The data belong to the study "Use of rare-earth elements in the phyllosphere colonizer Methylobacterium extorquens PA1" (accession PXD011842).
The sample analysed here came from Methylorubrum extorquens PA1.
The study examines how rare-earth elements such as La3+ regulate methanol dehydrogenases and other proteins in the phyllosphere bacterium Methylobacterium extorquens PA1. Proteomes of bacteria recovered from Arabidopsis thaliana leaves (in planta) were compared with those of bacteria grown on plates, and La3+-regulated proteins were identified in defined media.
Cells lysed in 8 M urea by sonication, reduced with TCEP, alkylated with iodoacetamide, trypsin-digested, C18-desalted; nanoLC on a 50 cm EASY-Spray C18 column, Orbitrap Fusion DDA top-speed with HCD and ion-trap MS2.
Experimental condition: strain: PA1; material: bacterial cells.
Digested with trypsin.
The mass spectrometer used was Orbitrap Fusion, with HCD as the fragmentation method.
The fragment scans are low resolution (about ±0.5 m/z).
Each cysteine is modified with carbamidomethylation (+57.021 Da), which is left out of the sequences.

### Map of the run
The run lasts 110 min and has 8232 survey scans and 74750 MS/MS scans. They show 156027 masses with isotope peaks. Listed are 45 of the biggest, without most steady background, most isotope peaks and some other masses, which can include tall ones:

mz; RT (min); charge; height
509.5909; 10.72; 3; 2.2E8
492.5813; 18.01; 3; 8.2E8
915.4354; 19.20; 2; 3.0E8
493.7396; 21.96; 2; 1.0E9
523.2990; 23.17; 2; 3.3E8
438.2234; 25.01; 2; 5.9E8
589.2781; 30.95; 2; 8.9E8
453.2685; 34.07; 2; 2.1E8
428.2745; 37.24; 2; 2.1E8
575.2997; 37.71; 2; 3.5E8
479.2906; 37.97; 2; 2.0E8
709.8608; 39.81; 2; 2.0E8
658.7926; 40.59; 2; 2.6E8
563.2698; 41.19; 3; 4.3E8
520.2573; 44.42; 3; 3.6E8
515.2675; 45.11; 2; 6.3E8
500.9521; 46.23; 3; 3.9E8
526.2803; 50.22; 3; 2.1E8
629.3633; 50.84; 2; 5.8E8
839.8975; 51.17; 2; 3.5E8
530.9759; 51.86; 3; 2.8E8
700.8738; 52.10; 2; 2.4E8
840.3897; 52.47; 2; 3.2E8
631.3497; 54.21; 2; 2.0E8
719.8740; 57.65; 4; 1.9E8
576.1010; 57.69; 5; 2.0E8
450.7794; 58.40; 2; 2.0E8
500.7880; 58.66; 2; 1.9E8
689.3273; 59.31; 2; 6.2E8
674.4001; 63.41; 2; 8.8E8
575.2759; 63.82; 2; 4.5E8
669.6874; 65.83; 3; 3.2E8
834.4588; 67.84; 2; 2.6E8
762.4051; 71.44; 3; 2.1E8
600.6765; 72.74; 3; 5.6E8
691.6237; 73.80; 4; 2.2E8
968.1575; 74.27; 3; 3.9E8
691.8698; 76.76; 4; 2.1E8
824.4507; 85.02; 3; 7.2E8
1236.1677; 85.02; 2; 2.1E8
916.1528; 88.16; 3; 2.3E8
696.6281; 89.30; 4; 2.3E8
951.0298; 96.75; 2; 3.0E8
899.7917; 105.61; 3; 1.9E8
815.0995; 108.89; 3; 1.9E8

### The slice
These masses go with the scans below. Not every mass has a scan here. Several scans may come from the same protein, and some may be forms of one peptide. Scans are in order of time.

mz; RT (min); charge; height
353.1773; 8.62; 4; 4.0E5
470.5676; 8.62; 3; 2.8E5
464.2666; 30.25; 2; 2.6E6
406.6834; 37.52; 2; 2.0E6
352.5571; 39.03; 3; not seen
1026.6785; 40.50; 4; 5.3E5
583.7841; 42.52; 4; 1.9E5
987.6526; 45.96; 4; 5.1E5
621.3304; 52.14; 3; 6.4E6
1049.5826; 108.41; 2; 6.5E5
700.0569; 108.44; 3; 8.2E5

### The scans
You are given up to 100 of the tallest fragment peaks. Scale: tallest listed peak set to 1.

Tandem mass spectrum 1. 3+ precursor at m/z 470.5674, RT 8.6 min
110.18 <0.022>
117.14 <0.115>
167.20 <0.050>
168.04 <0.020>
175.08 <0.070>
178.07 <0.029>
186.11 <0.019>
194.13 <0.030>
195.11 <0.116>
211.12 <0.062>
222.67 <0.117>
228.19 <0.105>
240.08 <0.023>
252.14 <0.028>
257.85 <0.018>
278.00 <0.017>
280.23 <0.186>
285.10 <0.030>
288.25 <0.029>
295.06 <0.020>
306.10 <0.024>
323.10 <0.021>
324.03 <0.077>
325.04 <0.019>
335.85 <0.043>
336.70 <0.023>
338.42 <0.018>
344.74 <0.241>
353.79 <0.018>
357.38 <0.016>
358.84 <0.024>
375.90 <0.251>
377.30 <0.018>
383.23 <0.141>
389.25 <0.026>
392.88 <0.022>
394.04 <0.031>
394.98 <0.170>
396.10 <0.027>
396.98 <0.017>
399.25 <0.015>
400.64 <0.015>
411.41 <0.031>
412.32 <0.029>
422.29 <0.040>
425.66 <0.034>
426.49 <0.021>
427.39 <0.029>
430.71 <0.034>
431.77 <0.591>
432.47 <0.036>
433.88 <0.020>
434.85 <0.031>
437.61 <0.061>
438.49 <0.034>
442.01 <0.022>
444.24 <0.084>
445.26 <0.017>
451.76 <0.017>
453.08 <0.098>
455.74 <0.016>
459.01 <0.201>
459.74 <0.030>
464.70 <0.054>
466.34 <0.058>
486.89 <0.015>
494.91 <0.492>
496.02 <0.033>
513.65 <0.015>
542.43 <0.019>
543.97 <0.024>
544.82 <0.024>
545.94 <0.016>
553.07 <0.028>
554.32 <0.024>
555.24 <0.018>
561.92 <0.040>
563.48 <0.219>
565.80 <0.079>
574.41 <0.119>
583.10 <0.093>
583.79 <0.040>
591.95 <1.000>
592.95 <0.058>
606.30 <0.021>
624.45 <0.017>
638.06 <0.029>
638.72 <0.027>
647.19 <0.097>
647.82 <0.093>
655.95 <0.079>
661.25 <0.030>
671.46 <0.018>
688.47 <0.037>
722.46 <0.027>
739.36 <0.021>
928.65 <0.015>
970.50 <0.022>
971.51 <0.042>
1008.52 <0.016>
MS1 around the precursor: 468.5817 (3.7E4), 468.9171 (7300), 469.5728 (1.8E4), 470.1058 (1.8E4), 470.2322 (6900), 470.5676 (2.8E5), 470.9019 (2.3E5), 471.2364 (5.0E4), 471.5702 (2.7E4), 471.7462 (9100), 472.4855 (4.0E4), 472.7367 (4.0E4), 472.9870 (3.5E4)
Assigned peaks:
175.08 y1+ +R
288.25 y2+ +L
444.24 y3+ +R
222.67 y3++
280.23 y4++ +D
688.47 y5+ +E
344.74 y5++
430.71 y7++ +GD
466.34 y8++ +A
494.91 y9++ +G
563.48 y10++ +H
375.90 y10+++
591.95 y11++ +G
394.98 y11+++
655.95 y12++ +Q
228.19 b2+ +VQ
285.10 b3+ +G
431.77 y12-H2O+++
583.10 y11-H2O++ or y11-NH3++
647.19 y12-H2O++ or y12-NH3++
110.18 H immonium
445.26 y3+ isotope
Peptide call: VQGHGAGDEDRLR
Certainty: 99%

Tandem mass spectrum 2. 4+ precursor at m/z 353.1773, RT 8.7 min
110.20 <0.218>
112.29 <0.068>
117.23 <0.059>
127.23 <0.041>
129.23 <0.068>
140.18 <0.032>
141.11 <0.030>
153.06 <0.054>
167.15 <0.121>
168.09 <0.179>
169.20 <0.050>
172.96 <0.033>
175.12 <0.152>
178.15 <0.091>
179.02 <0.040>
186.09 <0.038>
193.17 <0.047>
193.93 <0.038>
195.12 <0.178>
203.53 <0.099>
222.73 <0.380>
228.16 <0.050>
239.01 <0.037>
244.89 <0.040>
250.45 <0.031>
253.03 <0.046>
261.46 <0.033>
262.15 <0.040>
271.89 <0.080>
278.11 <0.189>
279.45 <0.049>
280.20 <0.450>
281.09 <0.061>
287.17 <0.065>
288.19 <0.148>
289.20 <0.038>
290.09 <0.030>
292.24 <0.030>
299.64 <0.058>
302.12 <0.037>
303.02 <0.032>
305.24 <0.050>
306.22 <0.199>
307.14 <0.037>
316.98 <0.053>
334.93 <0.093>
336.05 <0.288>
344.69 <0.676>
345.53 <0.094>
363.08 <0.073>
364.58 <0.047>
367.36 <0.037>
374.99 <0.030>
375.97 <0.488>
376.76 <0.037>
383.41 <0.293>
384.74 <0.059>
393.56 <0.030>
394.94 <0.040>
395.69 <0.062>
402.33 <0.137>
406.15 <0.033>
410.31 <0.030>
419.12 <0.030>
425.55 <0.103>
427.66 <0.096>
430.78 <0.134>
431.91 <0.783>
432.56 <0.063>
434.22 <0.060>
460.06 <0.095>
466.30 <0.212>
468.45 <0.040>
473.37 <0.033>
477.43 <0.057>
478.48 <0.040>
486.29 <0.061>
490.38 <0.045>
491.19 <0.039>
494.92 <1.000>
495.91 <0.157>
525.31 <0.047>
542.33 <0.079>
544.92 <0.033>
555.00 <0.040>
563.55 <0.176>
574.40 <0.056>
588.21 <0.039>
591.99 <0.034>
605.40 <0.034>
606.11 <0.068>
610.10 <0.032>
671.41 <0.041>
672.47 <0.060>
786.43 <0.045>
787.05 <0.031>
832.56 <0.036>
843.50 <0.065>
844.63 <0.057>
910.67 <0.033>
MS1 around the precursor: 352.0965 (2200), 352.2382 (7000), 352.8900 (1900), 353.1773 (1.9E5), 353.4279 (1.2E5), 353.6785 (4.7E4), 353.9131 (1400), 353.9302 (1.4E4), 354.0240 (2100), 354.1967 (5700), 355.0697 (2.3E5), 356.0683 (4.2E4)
Same neutral mass as scan 1, in a different charge state and at about the same time. Recurring here: scan 1's y3++, y4++, y5++, y7++, y8++, y9++, y10++ and y10+++.
Assigned peaks:
175.12 y1+ +R
288.19 y2+ +L
222.73 y3++ +R
280.20 y4++ +D
344.69 y5++ +E
402.33 y6++ +D
430.78 y7++ +G
466.30 y8++ +A
494.92 y9++ +G
563.55 y10++ +H
375.97 y10+++
228.16 b2+ +VQ
110.20 H immonium
Peptide call: VQGHGAGDEDRLR
Certainty: 99%

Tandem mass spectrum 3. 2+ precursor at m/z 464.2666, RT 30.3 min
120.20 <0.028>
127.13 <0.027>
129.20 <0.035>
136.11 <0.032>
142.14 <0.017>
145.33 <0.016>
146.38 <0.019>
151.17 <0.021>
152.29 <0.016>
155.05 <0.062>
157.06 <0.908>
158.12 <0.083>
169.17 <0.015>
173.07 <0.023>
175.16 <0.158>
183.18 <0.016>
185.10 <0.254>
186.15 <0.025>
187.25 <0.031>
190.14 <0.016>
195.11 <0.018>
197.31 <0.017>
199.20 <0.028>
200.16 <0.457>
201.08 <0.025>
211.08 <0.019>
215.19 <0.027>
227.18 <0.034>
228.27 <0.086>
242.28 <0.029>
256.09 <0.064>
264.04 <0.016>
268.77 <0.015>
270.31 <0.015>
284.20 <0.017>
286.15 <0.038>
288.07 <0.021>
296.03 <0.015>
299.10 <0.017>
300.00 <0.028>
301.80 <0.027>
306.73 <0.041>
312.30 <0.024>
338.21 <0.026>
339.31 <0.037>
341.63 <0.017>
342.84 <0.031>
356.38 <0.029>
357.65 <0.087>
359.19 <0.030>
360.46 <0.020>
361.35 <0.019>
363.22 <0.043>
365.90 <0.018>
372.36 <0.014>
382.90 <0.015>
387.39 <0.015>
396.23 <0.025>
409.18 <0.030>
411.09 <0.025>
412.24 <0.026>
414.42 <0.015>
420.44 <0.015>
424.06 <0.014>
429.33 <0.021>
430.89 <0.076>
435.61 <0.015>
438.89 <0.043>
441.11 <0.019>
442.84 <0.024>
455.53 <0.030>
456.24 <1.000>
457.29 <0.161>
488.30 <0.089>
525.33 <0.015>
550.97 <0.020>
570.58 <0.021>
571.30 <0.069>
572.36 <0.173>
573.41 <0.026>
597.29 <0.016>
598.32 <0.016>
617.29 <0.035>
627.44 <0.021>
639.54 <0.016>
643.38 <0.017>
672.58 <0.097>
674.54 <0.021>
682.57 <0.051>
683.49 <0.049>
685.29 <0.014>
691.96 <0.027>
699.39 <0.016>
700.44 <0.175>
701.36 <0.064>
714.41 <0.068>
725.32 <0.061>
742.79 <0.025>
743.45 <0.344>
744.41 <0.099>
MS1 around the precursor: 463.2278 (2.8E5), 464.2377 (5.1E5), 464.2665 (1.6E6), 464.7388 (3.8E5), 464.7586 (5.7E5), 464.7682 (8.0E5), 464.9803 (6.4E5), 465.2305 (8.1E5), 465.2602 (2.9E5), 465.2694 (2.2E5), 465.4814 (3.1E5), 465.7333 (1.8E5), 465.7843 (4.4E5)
Assigned peaks:
175.16 y1+ +R
288.07 y2+ +I
359.19 y3+ +A
456.24 y4+ +P
571.30 y5+ +D
672.58 y6+ +T
743.45 y7+ +A
185.10 b2+ +AI
256.09 b3+ +A
157.06 a2+
228.27 a3+
457.29 y4+ isotope
744.41 y7+ isotope
Peptide call: AIATDPAIR
Certainty: 99%

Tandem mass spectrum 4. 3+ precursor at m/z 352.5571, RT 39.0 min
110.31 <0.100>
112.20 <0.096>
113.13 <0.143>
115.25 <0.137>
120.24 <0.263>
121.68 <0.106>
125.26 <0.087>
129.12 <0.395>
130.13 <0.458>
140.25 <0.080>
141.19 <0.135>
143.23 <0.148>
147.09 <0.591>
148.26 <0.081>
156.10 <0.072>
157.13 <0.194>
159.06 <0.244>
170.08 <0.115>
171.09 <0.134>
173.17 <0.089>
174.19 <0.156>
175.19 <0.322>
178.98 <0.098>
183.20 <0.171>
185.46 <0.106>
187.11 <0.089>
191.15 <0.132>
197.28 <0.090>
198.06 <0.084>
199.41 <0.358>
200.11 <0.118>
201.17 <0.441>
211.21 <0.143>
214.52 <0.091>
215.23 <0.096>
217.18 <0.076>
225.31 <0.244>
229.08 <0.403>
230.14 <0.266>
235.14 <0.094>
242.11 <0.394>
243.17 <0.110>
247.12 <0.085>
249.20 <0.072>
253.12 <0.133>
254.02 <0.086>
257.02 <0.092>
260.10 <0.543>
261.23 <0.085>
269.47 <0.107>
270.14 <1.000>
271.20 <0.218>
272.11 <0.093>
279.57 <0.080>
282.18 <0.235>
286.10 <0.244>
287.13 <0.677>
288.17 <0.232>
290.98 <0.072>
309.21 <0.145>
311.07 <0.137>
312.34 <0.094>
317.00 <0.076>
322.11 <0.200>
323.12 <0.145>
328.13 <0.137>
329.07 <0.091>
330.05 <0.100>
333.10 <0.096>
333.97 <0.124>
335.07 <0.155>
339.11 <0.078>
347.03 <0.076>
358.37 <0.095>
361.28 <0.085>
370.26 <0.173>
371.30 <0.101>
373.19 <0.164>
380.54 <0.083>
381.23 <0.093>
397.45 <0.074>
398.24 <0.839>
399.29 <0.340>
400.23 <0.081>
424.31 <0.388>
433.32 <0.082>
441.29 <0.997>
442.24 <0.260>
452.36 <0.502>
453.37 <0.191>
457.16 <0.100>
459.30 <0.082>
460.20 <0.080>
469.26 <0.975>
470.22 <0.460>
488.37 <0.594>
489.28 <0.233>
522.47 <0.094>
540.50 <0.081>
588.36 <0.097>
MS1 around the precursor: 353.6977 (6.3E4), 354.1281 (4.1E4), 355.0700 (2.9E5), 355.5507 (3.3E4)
Assigned peaks:
147.09 y1+ +K
260.10 y2+ +I
373.19 y3+ +L
488.37 y4+ +D
270.14 b2+ +RL
398.24 b3+ +Q
469.26 b4+ +A
235.14 b4++
381.23 b3-NH3+
370.26 a3+
129.12 a1+ or y1-H2O+
242.11 a2+ or y2-H2O+
489.28 y4+ isotope
Peptide call: RLQAVDLIK
Certainty: 99%

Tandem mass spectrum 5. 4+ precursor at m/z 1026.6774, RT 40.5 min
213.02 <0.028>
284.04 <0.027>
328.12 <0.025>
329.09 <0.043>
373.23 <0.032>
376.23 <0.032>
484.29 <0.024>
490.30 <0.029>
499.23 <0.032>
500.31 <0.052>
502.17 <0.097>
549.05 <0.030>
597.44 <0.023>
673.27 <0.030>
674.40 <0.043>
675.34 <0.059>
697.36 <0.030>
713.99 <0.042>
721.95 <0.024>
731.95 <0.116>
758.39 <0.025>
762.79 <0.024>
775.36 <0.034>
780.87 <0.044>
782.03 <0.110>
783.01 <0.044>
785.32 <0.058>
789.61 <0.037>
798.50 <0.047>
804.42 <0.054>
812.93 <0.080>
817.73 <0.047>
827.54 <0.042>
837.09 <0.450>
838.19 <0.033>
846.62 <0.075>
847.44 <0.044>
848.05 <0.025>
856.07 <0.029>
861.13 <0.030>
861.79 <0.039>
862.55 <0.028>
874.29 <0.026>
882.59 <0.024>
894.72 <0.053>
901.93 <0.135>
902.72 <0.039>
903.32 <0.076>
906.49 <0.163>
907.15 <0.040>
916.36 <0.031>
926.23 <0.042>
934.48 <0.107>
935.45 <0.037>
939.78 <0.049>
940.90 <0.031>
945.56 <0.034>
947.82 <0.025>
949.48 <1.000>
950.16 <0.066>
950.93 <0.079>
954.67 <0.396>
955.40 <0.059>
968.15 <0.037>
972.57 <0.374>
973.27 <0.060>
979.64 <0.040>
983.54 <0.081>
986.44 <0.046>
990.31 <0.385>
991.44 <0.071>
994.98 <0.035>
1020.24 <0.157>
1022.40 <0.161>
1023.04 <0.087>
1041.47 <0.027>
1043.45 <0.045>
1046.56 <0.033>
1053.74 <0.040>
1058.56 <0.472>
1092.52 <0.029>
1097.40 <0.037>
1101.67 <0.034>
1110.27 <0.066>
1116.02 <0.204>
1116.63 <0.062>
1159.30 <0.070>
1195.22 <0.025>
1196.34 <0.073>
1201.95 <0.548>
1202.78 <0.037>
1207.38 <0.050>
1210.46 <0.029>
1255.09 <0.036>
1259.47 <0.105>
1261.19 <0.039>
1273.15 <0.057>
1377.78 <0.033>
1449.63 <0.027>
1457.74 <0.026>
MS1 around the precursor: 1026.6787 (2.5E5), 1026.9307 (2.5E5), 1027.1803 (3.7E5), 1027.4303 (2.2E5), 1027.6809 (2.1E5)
Assigned peaks:
502.17 y5+
1259.47 y12+
329.09 b3+ +RGD
782.03 b15++
731.95 b20+++
837.09 b23+++ +EAD
906.49 b25+++ +AH
949.48 b26+++ +E
1020.24 b28+++ +PD
1058.56 b29+++ +D
1201.95 b33+++
1022.40 prec-H2O++++
Peptide call: RGDFYAAGTPRPASDETREDEADAHEPDDGDEEPDAAE
Certainty: 90%

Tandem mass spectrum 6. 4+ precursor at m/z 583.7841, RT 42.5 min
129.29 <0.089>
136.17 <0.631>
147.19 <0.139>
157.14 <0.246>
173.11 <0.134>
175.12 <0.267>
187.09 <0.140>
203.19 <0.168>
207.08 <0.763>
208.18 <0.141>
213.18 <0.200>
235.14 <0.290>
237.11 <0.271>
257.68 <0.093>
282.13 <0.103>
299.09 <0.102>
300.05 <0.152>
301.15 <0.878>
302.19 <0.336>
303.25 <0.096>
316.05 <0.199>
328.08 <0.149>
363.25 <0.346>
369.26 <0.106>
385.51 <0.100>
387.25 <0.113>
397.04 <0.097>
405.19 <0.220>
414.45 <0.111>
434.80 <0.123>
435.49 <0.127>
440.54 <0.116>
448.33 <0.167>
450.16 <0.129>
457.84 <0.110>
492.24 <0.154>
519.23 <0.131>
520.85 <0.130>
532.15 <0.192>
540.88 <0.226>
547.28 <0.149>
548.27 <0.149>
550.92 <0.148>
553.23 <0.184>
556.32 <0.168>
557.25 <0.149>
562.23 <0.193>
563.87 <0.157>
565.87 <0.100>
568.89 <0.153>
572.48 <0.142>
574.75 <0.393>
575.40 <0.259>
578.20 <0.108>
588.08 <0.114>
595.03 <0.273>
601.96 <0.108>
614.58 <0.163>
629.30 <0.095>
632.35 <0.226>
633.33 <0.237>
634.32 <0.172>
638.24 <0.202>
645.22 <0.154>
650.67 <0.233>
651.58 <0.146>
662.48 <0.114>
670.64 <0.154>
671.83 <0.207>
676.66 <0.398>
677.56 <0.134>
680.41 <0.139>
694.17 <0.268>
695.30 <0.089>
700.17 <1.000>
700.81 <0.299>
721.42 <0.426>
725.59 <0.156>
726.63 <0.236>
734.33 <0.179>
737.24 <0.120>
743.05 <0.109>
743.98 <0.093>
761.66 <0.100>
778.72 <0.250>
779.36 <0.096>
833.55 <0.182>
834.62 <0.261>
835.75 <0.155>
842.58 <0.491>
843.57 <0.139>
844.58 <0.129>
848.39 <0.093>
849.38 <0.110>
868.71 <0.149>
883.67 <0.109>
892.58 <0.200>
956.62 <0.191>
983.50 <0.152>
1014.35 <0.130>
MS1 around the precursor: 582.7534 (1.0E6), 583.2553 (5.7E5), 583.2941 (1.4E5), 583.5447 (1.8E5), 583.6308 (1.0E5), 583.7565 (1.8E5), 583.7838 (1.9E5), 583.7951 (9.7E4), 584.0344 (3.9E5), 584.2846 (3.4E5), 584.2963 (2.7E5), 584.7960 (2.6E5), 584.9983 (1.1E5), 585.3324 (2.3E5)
Assigned peaks:
175.12 y1+ +R
369.26 y3+ +PP
633.33 y5+ +TY
743.05 y13++
778.72 y14++ +A
842.58 y15++ +Q
676.66 y18+++ +DEV
700.17 y19+++ +A
235.14 b2+ +AY
848.39 b8+
207.08 a2+
532.15 y4+ or b5-H2O+
956.62 y17++ or y8+
136.17 Y immonium
Peptide call: AYADEVQAGRFPAEGHTYPPR
Certainty: 99%

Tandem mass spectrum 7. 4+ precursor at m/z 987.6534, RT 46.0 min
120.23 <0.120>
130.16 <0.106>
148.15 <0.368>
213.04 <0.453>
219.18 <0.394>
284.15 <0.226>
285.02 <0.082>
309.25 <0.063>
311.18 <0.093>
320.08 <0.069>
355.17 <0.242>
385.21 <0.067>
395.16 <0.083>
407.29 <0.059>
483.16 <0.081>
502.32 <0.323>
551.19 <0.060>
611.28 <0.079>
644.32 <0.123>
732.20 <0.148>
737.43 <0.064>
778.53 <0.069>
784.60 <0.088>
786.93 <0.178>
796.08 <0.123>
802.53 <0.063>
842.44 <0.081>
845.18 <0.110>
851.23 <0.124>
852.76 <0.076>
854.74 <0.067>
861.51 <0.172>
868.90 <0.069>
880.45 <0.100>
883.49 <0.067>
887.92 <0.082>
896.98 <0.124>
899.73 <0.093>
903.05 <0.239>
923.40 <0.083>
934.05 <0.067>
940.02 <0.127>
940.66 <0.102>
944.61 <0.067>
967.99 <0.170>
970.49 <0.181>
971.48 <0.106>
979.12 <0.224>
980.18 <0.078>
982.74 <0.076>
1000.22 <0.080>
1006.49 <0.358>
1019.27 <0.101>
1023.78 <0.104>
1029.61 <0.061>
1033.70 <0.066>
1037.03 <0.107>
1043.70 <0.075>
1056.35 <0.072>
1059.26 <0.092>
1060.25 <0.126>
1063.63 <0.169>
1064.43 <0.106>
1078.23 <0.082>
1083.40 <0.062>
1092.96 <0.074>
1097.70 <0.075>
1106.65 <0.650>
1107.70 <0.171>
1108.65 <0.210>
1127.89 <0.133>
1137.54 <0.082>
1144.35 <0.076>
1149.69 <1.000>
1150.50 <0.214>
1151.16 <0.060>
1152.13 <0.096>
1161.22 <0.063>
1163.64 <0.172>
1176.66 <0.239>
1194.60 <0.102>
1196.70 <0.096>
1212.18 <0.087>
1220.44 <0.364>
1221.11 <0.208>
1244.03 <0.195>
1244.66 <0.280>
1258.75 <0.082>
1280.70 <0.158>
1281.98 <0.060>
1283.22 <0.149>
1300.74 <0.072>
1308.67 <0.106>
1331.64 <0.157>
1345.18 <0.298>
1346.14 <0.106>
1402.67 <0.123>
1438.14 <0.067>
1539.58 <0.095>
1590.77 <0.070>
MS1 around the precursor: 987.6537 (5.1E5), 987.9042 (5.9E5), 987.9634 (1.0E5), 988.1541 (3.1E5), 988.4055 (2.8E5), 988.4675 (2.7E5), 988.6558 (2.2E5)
Compared with scan 5, the neutral mass is about 156.10 Da lighter. Recurring here: scan 5's y5+. Moved by the same mass, divided by the ion's charge: that scan's b28+++ to 967.99 (b27+++ here), b29+++ to 1006.49 (b28+++ here), b33+++ to 1149.69 (b32+++ here).
Assigned peaks:
148.15 y1+ +E
219.18 y2+ +A
502.32 y5+ +PDA
1023.78 y28+++
1108.65 y31+++ +GTP
320.08 b3+ +GDF
483.16 b4+ +Y
880.45 b9+
896.98 b17++
1019.27 b19++ +ED
1212.18 b23++
1280.70 b24++ +H
1345.18 b25++ +E
967.99 b27+++ +PD
1006.49 b28+++ +D
1063.63 b30+++ +GD
1106.65 b31+++ +E
1149.69 b32+++ +E
1220.44 b34+++ +PD
1244.03 b35+++ +A
130.16 y1-H2O+
1176.66 b22++ or a12+
120.23 F immonium
Peptide call: GDFYAAGTPRPASDETREDEADAHEPDDGDEEPDAAE
Certainty: 99%

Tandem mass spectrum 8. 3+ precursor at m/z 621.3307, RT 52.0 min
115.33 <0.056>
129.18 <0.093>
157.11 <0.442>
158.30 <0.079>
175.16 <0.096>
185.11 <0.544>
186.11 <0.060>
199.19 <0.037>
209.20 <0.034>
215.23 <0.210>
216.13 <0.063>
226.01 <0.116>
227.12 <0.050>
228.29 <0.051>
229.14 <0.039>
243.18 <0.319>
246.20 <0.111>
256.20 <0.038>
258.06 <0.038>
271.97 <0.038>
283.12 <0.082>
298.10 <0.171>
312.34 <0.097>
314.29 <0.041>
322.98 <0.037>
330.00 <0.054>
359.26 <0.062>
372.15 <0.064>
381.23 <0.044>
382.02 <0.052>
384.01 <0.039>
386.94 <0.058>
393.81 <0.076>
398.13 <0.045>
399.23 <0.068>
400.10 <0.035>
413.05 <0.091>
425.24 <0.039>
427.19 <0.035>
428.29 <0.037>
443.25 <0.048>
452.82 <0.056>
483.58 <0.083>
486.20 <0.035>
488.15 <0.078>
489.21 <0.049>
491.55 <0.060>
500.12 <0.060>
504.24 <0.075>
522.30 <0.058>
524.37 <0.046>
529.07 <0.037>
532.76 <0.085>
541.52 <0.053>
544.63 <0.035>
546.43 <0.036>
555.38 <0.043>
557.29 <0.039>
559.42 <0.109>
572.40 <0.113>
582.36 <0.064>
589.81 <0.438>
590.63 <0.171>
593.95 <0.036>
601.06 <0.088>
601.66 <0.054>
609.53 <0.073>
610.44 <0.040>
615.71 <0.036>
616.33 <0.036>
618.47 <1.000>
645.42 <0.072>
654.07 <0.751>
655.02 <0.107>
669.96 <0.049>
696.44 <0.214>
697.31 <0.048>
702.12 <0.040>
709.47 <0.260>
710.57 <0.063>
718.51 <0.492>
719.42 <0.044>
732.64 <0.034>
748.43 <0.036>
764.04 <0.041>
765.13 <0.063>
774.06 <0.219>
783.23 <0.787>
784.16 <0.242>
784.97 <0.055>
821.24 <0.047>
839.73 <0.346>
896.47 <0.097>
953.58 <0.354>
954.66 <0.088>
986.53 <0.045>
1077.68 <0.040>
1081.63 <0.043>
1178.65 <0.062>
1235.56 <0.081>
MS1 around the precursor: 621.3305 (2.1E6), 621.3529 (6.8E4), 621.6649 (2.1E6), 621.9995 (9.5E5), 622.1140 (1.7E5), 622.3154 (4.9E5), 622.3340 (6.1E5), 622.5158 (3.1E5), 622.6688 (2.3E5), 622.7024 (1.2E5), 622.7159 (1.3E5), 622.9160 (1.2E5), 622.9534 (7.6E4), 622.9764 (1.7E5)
Assigned peaks:
175.16 y1+ +R
246.20 y2+ +A
359.26 y3+ +I
559.42 y5+ +AE
696.44 y6+ +H
896.47 y8+ +LS
953.58 y9+ +G
1081.63 y10+ +Q
1178.65 y11+ +P
589.81 y11++
1235.56 y12+ +G
618.47 y12++
654.07 y13++ +A
718.51 y14++ +E
839.73 y16++ +LE
185.11 b2+ +AL
298.10 b3+ +L
427.19 b4+ +E
483.58 b10++
709.47 y14-H2O++
774.06 y15-H2O++
157.11 a2+ or y1-H2O+
783.23 y15++ or y7+
697.31 y6+ isotope
954.66 y9+ isotope
Peptide call: ALLEEAGPQGLSHAEIAR
Certainty: 99%

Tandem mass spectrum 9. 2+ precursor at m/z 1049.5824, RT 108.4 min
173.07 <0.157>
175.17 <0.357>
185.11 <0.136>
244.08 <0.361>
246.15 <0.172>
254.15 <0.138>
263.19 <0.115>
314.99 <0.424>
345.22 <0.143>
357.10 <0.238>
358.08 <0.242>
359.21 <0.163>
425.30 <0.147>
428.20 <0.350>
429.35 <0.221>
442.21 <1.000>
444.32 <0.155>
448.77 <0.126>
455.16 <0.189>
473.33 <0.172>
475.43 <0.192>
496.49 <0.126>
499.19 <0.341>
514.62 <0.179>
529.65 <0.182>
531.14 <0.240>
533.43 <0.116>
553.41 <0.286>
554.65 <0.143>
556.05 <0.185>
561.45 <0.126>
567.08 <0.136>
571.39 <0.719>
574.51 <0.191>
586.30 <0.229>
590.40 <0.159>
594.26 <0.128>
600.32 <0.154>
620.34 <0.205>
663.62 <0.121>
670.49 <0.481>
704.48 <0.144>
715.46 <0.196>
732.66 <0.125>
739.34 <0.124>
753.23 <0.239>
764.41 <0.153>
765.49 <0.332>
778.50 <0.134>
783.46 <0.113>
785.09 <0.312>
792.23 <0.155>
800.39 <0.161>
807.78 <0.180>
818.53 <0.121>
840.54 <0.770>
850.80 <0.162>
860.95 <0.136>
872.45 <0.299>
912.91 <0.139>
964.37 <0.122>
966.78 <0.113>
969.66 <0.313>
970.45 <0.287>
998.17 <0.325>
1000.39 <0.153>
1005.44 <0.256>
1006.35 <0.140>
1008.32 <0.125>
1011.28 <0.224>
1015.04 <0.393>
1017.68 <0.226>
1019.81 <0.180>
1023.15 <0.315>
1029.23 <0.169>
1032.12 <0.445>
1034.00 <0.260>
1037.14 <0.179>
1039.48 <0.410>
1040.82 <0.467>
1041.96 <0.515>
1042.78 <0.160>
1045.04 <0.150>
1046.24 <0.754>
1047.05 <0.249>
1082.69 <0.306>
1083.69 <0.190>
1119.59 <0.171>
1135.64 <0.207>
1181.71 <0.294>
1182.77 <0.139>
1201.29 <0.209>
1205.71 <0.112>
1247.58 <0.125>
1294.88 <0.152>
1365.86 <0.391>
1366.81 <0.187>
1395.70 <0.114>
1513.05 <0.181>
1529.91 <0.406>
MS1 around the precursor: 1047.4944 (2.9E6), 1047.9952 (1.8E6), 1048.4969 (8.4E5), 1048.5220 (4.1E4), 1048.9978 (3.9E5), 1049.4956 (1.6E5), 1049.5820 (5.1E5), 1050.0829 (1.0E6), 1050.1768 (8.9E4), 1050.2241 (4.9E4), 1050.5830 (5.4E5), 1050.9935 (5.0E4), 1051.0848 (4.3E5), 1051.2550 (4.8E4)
Assigned peaks:
175.17 y1+ +R
246.15 y2+ +A
345.22 y3+ +V
442.21 y4+ +P
571.39 y5+ +E
670.49 y6+ +V
783.46 y7+ +I
840.54 y8+ +G
969.66 y9+ +E
1082.69 y10+ +L
1181.71 y11+ +V
1294.88 y12+ +I
1365.86 y13+ +A
1513.05 y14+ +F
185.11 b2+ +AI
586.30 b7+
425.30 y4-NH3+
765.49 y7-H2O+
254.15 b3-H2O+
715.46 b8-H2O+
244.08 a3+
1040.82 prec-H2O++
1083.69 y10+ isotope
1182.77 y11+ isotope
1366.81 y13+ isotope
Peptide call: AISDAGAFAIVLEGIVEPVAR
Certainty: 99%

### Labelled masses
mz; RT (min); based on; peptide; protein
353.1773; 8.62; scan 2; VQGHGAGDEDRLR; panB
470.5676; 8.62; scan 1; VQGHGAGDEDRLR; panB
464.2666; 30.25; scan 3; AIATDPAIR; panB
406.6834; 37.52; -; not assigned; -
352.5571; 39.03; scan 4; RLQAVDLIK; panB
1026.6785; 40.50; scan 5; RGDFYAAGTPRPASDETREDEADAHEPDDGDEEPDAAE; Uncharacterized protein (A0A2N9AJ76)
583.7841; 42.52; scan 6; AYADEVQAGRFPAEGHTYPPR; panB
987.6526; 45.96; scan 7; GDFYAAGTPRPASDETREDEADAHEPDDGDEEPDAAE; Uncharacterized protein (A0A2N9AJ76)
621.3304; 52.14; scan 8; ALLEEAGPQGLSHAEIAR; Uncharacterized protein (A0A2N9AJ76)
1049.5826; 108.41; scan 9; AISDAGAFAIVLEGIVEPVAR; panB
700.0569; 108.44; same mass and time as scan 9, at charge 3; AISDAGAFAIVLEGIVEPVAR; panB

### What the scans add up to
- Scans 1, 2, 3, 4, 6 and 9: 5 peptides of 3-methyl-2-oxobutanoate hydroxymethyltransferase (panB, A9W3L5, Methylorubrum extorquens). These scans cover residues 9-17, 159-171, 176-205 and 254-274 of its 274 residues.
- Scans 5, 7 and 8: 3 peptides of Uncharacterized protein (TK0001_0789, A0A2N9AJ76, Methylorubrum extorquens). These scans cover residues 93-110 and 136-173 of its 173 residues.